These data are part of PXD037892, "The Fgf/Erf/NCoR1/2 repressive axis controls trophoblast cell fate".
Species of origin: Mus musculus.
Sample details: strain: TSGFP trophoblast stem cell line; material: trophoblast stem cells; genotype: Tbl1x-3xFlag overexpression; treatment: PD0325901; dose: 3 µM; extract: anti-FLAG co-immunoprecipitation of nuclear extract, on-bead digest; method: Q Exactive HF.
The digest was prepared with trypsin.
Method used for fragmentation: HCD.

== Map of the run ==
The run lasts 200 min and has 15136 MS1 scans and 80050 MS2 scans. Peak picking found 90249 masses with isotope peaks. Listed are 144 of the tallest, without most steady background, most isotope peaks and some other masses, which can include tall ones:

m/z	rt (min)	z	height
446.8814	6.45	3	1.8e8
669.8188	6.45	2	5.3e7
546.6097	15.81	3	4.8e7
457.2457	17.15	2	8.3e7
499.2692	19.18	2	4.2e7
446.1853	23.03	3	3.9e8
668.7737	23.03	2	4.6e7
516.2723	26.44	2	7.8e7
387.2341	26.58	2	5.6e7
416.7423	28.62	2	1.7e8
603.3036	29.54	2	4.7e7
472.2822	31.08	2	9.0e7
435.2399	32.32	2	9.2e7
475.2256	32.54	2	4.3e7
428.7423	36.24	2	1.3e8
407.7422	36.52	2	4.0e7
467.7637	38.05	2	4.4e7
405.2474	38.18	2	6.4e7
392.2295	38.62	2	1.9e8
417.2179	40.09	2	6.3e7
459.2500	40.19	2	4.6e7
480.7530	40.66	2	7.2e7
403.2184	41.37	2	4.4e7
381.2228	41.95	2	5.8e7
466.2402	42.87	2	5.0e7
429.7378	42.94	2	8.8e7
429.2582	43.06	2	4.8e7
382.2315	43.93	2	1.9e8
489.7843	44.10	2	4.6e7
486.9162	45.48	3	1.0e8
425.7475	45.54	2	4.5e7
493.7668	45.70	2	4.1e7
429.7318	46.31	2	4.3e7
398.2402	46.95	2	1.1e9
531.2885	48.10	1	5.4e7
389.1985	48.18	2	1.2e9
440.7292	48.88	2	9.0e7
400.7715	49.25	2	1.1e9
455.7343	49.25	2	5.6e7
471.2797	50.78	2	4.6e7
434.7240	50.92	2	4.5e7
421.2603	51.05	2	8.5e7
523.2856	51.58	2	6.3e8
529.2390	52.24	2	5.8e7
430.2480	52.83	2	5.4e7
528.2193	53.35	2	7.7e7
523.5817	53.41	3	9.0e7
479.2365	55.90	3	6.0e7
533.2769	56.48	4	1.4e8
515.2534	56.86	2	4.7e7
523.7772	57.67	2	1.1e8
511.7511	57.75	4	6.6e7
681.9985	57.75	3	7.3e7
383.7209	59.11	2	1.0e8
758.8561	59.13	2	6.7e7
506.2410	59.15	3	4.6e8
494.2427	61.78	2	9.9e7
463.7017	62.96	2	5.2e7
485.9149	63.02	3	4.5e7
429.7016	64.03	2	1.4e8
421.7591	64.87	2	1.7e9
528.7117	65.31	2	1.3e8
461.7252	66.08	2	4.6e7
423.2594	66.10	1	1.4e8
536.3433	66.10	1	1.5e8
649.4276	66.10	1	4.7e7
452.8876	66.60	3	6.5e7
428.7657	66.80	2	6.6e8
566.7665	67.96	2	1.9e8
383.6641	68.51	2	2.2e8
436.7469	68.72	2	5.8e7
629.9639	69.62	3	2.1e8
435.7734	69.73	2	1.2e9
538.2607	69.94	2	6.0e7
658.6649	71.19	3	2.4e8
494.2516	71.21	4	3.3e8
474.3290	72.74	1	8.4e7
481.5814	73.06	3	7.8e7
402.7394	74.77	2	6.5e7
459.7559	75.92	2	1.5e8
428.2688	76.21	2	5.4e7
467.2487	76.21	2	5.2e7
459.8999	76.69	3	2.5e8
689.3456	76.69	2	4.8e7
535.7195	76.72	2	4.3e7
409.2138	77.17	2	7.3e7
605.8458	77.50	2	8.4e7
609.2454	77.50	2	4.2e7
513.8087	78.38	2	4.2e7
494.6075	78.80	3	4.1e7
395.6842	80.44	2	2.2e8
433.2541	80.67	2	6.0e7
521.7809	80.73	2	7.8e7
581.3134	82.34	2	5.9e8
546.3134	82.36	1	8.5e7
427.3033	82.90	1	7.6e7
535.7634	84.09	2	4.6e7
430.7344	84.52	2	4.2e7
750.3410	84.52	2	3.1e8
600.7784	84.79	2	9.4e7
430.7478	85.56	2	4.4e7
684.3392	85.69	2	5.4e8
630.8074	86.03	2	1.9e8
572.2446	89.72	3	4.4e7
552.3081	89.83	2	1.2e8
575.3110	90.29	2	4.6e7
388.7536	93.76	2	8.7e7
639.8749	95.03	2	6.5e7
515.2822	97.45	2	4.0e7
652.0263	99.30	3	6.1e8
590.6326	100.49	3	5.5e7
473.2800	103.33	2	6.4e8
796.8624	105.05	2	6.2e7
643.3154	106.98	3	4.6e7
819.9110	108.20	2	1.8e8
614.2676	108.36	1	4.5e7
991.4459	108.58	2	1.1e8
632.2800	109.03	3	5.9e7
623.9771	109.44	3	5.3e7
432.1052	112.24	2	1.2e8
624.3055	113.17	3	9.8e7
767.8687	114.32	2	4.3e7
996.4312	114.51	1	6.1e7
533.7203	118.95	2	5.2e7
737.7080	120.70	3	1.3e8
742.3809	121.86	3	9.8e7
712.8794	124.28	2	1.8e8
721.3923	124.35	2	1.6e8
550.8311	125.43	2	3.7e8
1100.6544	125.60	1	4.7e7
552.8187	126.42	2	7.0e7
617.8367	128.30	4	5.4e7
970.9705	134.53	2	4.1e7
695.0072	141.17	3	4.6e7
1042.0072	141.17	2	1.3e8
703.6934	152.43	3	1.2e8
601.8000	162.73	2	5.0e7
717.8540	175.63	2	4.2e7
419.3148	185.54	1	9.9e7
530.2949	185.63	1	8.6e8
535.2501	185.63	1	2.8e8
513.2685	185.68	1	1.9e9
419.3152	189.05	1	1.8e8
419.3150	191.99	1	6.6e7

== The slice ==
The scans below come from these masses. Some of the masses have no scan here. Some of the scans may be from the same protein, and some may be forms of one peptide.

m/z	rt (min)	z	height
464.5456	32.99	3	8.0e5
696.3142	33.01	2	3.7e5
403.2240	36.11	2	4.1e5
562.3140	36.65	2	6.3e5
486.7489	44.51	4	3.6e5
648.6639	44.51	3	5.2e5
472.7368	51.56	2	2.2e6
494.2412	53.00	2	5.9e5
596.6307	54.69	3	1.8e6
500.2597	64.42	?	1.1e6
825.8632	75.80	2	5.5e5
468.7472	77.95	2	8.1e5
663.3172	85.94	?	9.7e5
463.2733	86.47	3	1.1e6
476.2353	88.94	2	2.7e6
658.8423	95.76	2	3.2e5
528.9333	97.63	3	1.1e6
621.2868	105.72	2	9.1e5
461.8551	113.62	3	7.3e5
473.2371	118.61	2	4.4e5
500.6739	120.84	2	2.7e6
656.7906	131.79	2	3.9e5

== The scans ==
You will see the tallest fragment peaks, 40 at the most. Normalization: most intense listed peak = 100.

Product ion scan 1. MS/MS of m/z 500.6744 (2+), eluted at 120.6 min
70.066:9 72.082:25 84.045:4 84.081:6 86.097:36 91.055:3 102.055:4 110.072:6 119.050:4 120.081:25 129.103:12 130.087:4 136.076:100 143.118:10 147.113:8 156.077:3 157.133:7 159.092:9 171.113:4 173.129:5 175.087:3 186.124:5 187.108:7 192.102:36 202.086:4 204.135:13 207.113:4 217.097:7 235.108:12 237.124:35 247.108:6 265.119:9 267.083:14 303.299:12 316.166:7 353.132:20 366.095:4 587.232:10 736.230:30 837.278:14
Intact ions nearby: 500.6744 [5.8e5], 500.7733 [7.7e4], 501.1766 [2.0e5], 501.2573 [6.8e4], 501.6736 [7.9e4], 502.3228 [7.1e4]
Proposed peptide: YTC[Methylthio]SFC[Methylthio]GK
Chance of being right: 99%
Source protein: Large ribosomal subunit protein eL43 (Rpl37a, P61514)
Fragment assignments:
  84.081 imm(K-NH3)
  120.081 imm(F)
  129.103 y1-H2O
  130.087 y1-NH3
  136.076 imm(Y)
  147.113 y1
  186.124 y2-H2O
  187.108 y2-NH3
  204.135 y2
  207.113 internal-SF-CO
  217.097 internal-SF-H2O
  235.108 internal-SF
  237.124 a2
  247.108 b2-H2O
  265.119 b2
  353.132 y3
  587.232 y5
  736.230 y6
  837.278 y7

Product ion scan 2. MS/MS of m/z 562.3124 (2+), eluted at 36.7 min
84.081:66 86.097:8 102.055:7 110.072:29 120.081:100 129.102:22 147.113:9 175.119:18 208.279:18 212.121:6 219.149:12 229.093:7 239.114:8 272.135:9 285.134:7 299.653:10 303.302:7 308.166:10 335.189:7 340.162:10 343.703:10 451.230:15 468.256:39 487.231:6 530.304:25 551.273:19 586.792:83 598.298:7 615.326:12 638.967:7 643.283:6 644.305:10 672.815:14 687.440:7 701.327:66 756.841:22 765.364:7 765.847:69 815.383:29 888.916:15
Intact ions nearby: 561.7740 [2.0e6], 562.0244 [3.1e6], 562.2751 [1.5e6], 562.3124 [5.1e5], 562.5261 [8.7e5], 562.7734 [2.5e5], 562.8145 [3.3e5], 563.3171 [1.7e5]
Proposed peptide: NNAHSIQVLK
Chance of being right: 90%
Source protein: Guanine nucleotide-binding protein-like 3 (Gnl3, Q8CI11)
Fragment assignments:
  84.081 imm(K-NH3)
  86.097 imm(L/I)
  110.072 imm(H)
  129.102 y1-H2O
  147.113 y1
  229.093 b2
  272.135 a3
  687.440 y6
  765.364 b7

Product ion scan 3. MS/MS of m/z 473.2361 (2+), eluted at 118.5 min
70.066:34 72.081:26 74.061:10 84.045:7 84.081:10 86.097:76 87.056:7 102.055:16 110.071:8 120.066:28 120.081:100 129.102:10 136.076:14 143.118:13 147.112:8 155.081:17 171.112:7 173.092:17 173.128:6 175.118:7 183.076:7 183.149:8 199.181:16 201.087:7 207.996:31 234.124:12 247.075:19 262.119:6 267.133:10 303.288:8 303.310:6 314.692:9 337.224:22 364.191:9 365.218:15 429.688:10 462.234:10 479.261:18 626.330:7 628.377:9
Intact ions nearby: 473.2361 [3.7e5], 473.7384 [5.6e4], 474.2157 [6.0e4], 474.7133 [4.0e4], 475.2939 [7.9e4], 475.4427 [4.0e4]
Proposed peptide: EAPGPINFT
Chance of being right: 40%
Alternative assignments: something else (60%)
Source protein: Myosin regulatory light chain 12B (Myl12b, Q3THE2) (or a close relative), if the peptide is right
Fragment assignments:
  70.066 imm(P)
  74.061 imm(T)
  84.045 imm(E-H2O)
  86.097 imm(L/I)
  87.056 imm(N)
  102.055 a1
  120.066 y1
  120.081 imm(F)
  155.081 internal-PG
  173.092 a2
  183.076 b2-H2O
  201.087 b2
  234.124 internal-NF-CO
  262.119 internal-NF
  267.133 y2
  365.218 internal-PGPI
  479.261 internal-PGPIN
  626.330 internal-PGPINF

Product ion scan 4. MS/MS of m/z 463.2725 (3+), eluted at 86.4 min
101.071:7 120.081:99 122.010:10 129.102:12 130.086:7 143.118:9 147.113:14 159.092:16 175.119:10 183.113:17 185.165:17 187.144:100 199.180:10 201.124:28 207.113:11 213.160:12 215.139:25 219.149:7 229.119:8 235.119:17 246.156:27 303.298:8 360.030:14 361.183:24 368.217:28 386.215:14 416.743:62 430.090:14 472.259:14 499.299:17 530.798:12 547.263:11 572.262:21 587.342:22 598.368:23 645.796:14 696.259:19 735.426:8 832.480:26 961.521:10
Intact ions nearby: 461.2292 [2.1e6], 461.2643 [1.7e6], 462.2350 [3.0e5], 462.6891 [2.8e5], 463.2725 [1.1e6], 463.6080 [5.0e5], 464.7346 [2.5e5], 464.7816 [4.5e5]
Proposed peptide: TLIVEPHVIPNR
Chance of being right: 99%
Source protein: RNA helicase aquarius (Aqr, Q8CFQ3)
Fragment assignments:
  175.119 y1
  185.165 internal-IV-CO
  187.144 a2
  201.124 internal-VE-CO
  213.160 internal-IV
  215.139 b2
  229.119 internal-VE
  235.119 internal-PH
  368.217 y6++
  386.215 y3
  416.743 y7++
  472.259 y8-H2O++
  499.299 y4
  530.798 y9++
  587.342 y10++
  598.368 y5
  735.426 y6
  832.480 y7
  961.521 y8

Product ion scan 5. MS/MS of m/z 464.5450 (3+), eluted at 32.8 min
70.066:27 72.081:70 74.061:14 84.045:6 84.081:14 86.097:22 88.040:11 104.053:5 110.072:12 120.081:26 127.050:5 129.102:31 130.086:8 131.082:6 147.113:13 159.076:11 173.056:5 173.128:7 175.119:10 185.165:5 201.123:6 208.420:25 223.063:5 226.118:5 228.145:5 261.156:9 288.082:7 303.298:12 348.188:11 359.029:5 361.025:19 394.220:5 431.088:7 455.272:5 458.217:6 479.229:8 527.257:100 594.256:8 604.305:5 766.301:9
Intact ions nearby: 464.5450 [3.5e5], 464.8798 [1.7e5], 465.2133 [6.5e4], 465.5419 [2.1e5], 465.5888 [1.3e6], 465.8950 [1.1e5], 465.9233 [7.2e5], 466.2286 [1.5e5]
Proposed peptide: RAPSDVGDDMSNK
Chance of being right: 99%
Source protein: Syndecan-4 (Sdc4, O35988)
Fragment assignments:
  70.066 imm(P)
  72.081 imm(V)
  74.061 y1++
  84.081 imm(K-NH3)
  88.040 imm(D)
  104.053 imm(M)
  129.102 y1-H2O
  130.086 y1-NH3
  131.082 y2++
  147.113 y1
  173.056 internal-GD
  228.145 b2
  261.156 y2
  288.082 internal-GDD
  348.188 y3
  394.220 b4-H2O
  479.229 y4
  527.257 b5
  594.256 y5
  766.301 y7

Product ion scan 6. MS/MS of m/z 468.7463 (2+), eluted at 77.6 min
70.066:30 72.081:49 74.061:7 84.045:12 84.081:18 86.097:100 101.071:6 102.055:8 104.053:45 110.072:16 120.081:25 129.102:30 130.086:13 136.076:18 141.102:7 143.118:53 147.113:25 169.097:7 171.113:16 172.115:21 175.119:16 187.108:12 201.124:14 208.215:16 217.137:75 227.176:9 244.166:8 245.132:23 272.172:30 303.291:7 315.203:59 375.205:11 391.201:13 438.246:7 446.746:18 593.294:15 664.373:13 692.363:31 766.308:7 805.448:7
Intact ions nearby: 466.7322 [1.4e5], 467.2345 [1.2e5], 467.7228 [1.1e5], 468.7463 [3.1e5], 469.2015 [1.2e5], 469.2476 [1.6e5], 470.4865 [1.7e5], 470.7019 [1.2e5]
Proposed peptide: MLVYDPAK
Chance of being right: 99%
Source protein: Cyclin-dependent kinase 1 (Cdk1, P11440)
Fragment assignments:
  70.066 imm(P)
  72.081 imm(V)
  84.081 imm(K-NH3)
  86.097 imm(L/I)
  104.053 imm(M)
  129.102 y1-H2O
  130.086 y1-NH3
  136.076 imm(Y)
  141.102 internal-PA-CO
  147.113 y1
  169.097 internal-PA
  201.124 y2-NH3
  217.137 a2
  245.132 b2
  315.203 y3
  593.294 y5
  692.363 y6
  805.448 y7

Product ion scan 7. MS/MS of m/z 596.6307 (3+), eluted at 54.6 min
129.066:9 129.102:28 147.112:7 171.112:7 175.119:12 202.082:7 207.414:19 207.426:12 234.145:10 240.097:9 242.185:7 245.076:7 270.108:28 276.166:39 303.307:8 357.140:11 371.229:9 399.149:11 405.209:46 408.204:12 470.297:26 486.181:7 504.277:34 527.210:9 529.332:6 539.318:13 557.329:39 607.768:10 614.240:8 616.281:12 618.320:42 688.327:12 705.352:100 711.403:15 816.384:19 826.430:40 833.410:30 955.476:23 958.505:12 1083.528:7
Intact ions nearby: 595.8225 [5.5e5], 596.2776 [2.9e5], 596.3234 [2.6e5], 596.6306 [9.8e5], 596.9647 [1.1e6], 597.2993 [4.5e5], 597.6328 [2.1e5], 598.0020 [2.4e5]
Proposed peptide: KLEVSPGDEQSNVETR
Chance of being right: 99%
Source protein: Guanine nucleotide-binding protein-like 3 (Gnl3, Q8CI11)
Fragment assignments:
  175.119 y1
  202.082 internal-SN
  242.185 b2
  245.076 internal-DE
  270.108 internal-PGD
  276.166 y2
  357.140 internal-SPGD
  371.229 b3
  399.149 internal-PGDE
  405.209 y3
  408.204 y7-H2O++
  470.297 b4
  504.277 y4
  527.210 internal-PGDEQ
  529.332 a5
  539.318 b5-H2O
  557.329 b5
  607.768 y11-NH3++
  614.240 internal-PGDEQS
  616.281 y11++
  618.320 y5
  688.327 y6-NH3
  705.352 y6
  711.403 b7
  816.384 y7-NH3
  826.430 b8
  833.410 y7
  955.476 b9
  1083.528 b10

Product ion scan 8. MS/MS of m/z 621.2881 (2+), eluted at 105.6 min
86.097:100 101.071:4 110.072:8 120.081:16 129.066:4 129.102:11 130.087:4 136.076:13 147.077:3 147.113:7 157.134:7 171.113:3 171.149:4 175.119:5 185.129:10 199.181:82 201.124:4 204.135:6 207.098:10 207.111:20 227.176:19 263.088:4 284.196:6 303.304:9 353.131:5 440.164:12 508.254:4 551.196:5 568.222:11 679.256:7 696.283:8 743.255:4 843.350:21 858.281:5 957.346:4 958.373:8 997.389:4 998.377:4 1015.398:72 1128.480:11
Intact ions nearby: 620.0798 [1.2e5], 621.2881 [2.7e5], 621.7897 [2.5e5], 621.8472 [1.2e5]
Proposed peptide: LLGDFQQSC[Methylthio]GK
Chance of being right: 99%
Source protein: Guanine nucleotide-binding protein-like 3 (Gnl3, Q8CI11)
Fragment assignments:
  86.097 imm(L/I)
  101.071 imm(Q)
  120.081 imm(F)
  129.102 y1-H2O
  130.087 y1-NH3
  147.113 y1
  171.113 internal-LG
  199.181 a2
  204.135 y2
  227.176 b2
  284.196 b3
  353.131 y3
  440.164 y4
  551.196 y5-NH3
  568.222 y5
  679.256 y6-NH3
  696.283 y6
  843.350 y7
  958.373 y8
  997.389 y9-H2O
  998.377 y9-NH3
  1015.398 y9
  1128.480 y10

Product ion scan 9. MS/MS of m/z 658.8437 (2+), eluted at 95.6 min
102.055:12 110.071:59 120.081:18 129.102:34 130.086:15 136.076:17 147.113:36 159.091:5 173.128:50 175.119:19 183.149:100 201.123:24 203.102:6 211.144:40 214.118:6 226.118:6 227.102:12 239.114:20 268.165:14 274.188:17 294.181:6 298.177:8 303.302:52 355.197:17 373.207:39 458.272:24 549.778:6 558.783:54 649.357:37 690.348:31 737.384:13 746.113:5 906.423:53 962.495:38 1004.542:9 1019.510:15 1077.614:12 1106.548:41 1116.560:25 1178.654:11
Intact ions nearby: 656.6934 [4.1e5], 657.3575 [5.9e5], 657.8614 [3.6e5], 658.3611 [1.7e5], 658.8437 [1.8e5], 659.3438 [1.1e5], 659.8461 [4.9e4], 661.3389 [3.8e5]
Proposed peptide: SIPLSEPVTMDK
Chance of being right: 85%
Alternative assignments: something else (15%)
Source protein: RNA helicase aquarius (Aqr, Q8CFQ3)
Fragment assignments:
  102.055 imm(E)
  129.102 y1-H2O
  130.086 y1-NH3
  147.113 y1
  173.128 a2
  201.123 b2
  298.177 b3
  549.778 y10-H2O++
  558.783 y10++
  690.348 y6
  906.423 y8
  1019.510 y9
  1116.560 y10

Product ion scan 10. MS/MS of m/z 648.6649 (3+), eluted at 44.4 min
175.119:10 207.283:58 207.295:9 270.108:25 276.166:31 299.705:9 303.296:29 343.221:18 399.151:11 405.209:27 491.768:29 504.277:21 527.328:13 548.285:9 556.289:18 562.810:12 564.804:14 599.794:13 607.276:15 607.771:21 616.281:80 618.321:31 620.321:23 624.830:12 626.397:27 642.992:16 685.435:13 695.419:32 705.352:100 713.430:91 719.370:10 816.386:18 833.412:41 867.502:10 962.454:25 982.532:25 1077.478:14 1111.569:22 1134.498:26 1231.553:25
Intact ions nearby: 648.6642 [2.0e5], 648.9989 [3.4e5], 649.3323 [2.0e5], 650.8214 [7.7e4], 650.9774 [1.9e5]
Compared with scan 7, the neutral mass is about 156.10 Da heavier. Recurring here: scan 7's y1, y2, y3, y4, y5, y6, y7 and y11++. Moved by the same mass: that scan's b3 to 527.328 (b4 here), b4 to 626.397 (b5 here), b5 to 713.430 (b6 here), b7 to 867.502 (b8 here), b8 to 982.532 (b9 here).
Proposed peptide: RKLEVSPGDEQSNVETR
Chance of being right: 99%
Source protein: Guanine nucleotide-binding protein-like 3 (Gnl3, Q8CI11)
Fragment assignments:
  175.119 y1
  270.108 internal-PGD
  276.166 y2
  399.151 internal-PGDE
  405.209 y3
  491.768 b9++
  504.277 y4
  527.328 b4
  556.289 b10++
  607.276 y11-H2O++
  607.771 y11-NH3++
  616.281 y11++
  618.321 y5
  620.321 b11++
  626.397 b5
  642.992 prec-NH3+++
  685.435 a6
  695.419 b6-H2O
  705.352 y6
  713.430 b6
  816.386 y7-NH3
  833.412 y7
  867.502 b8
  962.454 y8
  982.532 b9
  1077.478 y9
  1111.569 b10
  1134.498 y10
  1231.553 y11

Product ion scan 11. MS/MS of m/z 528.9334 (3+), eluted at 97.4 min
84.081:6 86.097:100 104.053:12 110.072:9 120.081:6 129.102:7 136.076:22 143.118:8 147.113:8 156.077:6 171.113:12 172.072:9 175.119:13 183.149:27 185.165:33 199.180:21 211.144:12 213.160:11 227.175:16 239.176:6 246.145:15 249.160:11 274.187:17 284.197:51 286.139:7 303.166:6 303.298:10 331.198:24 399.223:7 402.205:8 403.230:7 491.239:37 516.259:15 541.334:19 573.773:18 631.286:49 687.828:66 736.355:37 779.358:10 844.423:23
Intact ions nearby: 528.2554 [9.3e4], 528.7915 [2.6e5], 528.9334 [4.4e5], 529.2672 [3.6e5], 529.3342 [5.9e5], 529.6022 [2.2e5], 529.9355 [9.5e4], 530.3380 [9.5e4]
Proposed peptide: LPLDDLDREDEVR
Chance of being right: 99%
Source protein: Nuclear pore complex protein Nup107 (Nup107, Q8BH74)
Fragment assignments:
  86.097 imm(L/I)
  175.119 y1
  183.149 a2
  211.144 b2
  274.187 y2
  402.205 y6++
  403.230 y3
  491.239 y12+++
  516.259 y8++
  573.773 y9++
  631.286 y10++
  687.828 y11++
  736.355 y12++

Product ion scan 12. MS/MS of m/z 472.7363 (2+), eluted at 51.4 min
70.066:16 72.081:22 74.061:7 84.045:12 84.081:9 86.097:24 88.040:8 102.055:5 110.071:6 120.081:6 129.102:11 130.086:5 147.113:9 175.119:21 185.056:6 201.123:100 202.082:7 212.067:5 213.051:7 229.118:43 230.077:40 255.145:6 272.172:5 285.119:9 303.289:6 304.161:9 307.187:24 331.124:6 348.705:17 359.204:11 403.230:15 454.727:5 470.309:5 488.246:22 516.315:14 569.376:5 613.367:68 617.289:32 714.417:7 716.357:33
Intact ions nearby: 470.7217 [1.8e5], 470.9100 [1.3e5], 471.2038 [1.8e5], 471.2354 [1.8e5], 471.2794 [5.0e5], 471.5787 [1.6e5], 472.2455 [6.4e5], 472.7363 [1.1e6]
Proposed peptide: DIVEESPR
Chance of being right: 99%
Source protein: Guanine nucleotide-binding protein-like 3 (Gnl3, Q8CI11)
Fragment assignments:
  70.066 imm(P)
  72.081 imm(V)
  84.045 imm(E-H2O)
  86.097 imm(L/I)
  88.040 a1
  102.055 imm(E)
  175.119 y1
  201.123 a2
  229.118 b2
  255.145 y2-NH3
  272.172 y2
  359.204 y3
  488.246 y4
  617.289 y5
  716.357 y6
Probably mixed in: DNTPLVER, charge 2, m/z 472.24; its peaks: b2 230.077, y2 304.161, b3 331.124, y3 403.230, y4 516.315, y5 613.367, y6 714.417

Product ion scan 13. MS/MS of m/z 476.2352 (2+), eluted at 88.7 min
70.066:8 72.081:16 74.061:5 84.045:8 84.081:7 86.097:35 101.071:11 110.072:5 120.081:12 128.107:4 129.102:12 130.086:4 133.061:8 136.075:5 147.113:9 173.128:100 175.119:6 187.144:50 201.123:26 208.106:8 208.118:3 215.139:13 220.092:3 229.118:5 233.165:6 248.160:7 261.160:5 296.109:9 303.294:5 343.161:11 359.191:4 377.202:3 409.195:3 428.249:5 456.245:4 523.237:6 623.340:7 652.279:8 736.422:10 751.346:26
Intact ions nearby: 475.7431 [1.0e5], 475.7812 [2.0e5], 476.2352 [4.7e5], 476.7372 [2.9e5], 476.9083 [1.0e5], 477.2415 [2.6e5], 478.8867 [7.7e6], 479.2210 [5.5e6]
Proposed peptide: TVVENIC[Methylthio]K
Chance of being right: 99%
Source protein: Nuclear pore complex protein Nup107 (Nup107, Q8BH74)
Fragment assignments:
  72.081 imm(V)
  74.061 a1
  84.045 imm(E-H2O)
  84.081 imm(K-NH3)
  86.097 imm(L/I)
  129.102 y1-H2O
  130.086 y1-NH3
  147.113 y1
  173.128 a2
  201.123 b2
  229.118 internal-VE
  296.109 y2
  343.161 internal-VEN
  409.195 y3
  456.245 internal-VENI
  523.237 y4
  652.279 y5
  751.346 y6

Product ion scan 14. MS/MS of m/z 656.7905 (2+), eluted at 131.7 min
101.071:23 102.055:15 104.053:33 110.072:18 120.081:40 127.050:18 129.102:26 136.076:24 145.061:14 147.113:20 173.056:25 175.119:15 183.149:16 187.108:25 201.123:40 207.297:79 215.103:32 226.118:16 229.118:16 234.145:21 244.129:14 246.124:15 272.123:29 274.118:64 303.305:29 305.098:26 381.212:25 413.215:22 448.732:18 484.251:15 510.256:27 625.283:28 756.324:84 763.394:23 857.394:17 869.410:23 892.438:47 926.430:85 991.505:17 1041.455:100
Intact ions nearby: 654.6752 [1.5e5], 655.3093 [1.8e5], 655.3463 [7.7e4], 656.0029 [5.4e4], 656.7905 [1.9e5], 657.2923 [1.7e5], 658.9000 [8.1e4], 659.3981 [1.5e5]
Proposed peptide: GDVDGLMDEFSK
Chance of being right: 99%
Source protein: Nuclear pore complex protein Nup107 (Nup107, Q8BH74)
Fragment assignments:
  102.055 imm(E)
  104.053 imm(M)
  120.081 imm(F)
  129.102 y1-H2O
  145.061 a2
  147.113 y1
  173.056 b2
  187.108 internal-DV-CO
  215.103 internal-DV
  234.145 y2
  244.129 a3
  272.123 b3
  381.212 y3
  510.256 y4
  625.283 y5
  756.324 y6
  869.410 y7
  926.430 y8
  1041.455 y9

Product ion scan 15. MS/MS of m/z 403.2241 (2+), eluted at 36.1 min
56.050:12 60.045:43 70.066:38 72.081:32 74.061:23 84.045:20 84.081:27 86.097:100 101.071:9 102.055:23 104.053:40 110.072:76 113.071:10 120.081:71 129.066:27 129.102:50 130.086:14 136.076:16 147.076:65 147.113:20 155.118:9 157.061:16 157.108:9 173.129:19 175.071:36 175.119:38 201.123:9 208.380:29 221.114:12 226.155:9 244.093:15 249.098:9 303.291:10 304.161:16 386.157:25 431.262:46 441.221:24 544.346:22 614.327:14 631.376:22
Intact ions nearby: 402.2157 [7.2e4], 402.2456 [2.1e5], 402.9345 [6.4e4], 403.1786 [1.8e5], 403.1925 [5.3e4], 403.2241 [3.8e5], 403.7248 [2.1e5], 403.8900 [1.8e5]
Proposed peptide: SSSLGNLK
Chance of being right: 99%
Source protein: Liprin-beta-1 (Ppfibp1, Q8C8U0)
Fragment assignments:
  60.045 a1
  84.081 imm(K-NH3)
  86.097 imm(L/I)
  129.102 y1-H2O
  130.086 y1-NH3
  147.076 a2
  147.113 y1
  157.061 b2-H2O
  175.071 b2
  244.093 b3-H2O
  431.262 y4
  544.346 y5
  631.376 y6

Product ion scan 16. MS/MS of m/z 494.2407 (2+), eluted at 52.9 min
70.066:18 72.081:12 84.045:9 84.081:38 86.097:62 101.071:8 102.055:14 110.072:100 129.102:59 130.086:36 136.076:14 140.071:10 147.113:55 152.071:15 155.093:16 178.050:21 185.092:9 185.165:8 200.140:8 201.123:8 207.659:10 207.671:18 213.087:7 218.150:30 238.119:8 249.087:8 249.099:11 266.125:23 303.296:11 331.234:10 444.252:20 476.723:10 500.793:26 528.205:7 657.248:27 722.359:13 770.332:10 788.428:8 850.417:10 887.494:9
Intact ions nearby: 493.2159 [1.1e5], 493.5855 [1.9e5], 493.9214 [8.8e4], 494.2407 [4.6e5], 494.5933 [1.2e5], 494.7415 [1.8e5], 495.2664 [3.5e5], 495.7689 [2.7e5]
Proposed peptide: HQC[Methylthio]LELAK
Chance of being right: 99%
Source protein: Nuclear pore complex protein Nup107 (Nup107, Q8BH74)
Fragment assignments:
  84.045 imm(E-H2O)
  84.081 imm(K-NH3)
  86.097 imm(L/I)
  101.071 imm(Q)
  102.055 imm(E)
  110.072 imm(H)
  129.102 y1-H2O
  130.086 y1-NH3
  147.113 y1
  200.140 y2-H2O
  201.123 y2-NH3
  218.150 y2
  249.099 b2-NH3
  266.125 b2
  331.234 y3
  528.205 b4
  657.248 b5
  722.359 y6
  770.332 b6
  850.417 y7

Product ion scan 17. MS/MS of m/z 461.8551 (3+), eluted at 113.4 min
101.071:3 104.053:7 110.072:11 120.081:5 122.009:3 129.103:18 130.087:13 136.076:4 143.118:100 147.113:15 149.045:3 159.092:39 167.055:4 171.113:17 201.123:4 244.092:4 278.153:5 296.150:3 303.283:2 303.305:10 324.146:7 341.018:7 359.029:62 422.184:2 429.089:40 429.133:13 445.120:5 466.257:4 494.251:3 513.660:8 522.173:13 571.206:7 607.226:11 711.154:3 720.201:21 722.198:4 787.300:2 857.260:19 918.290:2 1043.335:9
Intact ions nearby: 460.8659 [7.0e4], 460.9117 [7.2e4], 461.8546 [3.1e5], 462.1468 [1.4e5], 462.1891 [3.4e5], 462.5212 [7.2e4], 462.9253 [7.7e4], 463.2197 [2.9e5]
Proposed peptide: AVGIWHC[Methylthio]GSC[Methylthio]MK
Chance of being right: 99%
Source protein: Large ribosomal subunit protein eL43 (Rpl37a, P61514)
Fragment assignments:
  104.053 imm(M)
  110.072 imm(H)
  129.103 y1-H2O
  130.087 y1-NH3
  143.118 a2
  147.113 y1
  159.092 imm(W)
  171.113 b2
  278.153 y2
  296.150 internal-WH-CO
  324.146 internal-WH
  429.133 y7++
  494.251 internal-GIWH
  513.660 y8-NH3++
  522.173 y8++
  571.206 y5
  607.226 y10++
  720.201 y6
  857.260 y7
  1043.335 y8

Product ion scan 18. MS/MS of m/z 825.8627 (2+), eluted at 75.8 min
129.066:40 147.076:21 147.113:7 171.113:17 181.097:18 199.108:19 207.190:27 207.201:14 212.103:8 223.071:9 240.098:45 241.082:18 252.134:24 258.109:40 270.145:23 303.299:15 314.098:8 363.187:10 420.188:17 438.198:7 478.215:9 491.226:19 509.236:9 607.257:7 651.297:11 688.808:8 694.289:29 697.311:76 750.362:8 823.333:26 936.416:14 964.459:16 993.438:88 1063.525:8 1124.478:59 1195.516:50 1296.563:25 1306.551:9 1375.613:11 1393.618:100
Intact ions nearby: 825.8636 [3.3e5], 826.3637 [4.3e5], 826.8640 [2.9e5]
Proposed peptide: EQPTAMGLESEDTDK
Chance of being right: 99%
Source protein: mRNA-decapping enzyme 1A (Dcp1a, Q91YD3)
Fragment assignments:
  147.113 y1
  171.113 internal-GL
  181.097 internal-PT-H2O
  199.108 internal-PT
  240.098 b2-H2O
  241.082 b2-NH3
  252.134 internal-PTA-H2O
  258.109 b2
  270.145 internal-PTA
  363.187 y3
  438.198 b4-H2O
  478.215 y4
  509.236 b5-H2O
  607.257 y5
  694.289 y6
  697.311 y13++
  823.333 y7
  936.416 y8
  993.438 y9
  1124.478 y10
  1195.516 y11
  1296.563 y12
  1375.613 y13-H2O
  1393.618 y13

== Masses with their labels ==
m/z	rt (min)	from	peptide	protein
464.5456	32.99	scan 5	RAPSDVGDDMSNK	Sdc4
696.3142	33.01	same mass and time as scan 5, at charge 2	RAPSDVGDDMSNK	Sdc4
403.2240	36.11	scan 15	SSSLGNLK	Ppfibp1
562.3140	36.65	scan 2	NNAHSIQVLK	Gnl3
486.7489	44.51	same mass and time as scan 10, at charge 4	RKLEVSPGDEQSNVETR	Gnl3
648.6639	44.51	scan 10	RKLEVSPGDEQSNVETR	Gnl3
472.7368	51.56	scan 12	DIVEESPR	Gnl3
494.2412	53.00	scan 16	HQC[Methylthio]LELAK	Nup107
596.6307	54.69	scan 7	KLEVSPGDEQSNVETR	Gnl3
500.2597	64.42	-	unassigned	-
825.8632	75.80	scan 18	EQPTAMGLESEDTDK	Dcp1a
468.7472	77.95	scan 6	MLVYDPAK	Cdk1
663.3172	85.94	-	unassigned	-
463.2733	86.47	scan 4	TLIVEPHVIPNR	Aqr
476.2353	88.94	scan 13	TVVENIC[Methylthio]K	Nup107
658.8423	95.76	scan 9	SIPLSEPVTMDK	Aqr
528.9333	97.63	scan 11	LPLDDLDREDEVR	Nup107
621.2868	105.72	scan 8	LLGDFQQSC[Methylthio]GK	Gnl3
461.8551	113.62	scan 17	AVGIWHC[Methylthio]GSC[Methylthio]MK	Rpl37a
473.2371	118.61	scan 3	EAPGPINFT (only a guess)	Myl12b (or a close relative), if the peptide is right
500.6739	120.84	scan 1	YTC[Methylthio]SFC[Methylthio]GK	Rpl37a
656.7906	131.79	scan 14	GDVDGLMDEFSK	Nup107

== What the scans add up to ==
- Scans 1 and 17: 2 peptides of Large ribosomal subunit protein eL43 (Rpl37a, P61514). These scans cover residues 37-44 and 51-62 of its 92 residues.
- Scans 2, 7, 8, 10 and 12: 5 peptides of Guanine nucleotide-binding protein-like 3 (Gnl3, Q8CI11). These scans cover residues 90-106, 238-248, 430-439 and 463-470 of its 538 residues.
- Scans 4 and 9: 2 peptides of RNA helicase aquarius (Aqr, Q8CFQ3). These scans cover residues 235-246 and 776-787 of its 1481 residues.
- Scans 11, 13, 14 and 16: 4 peptides of Nuclear pore complex protein Nup107 (Nup107, Q8BH74). These scans cover residues 334-346, 523-534, 620-627 and 639-646 of its 926 residues.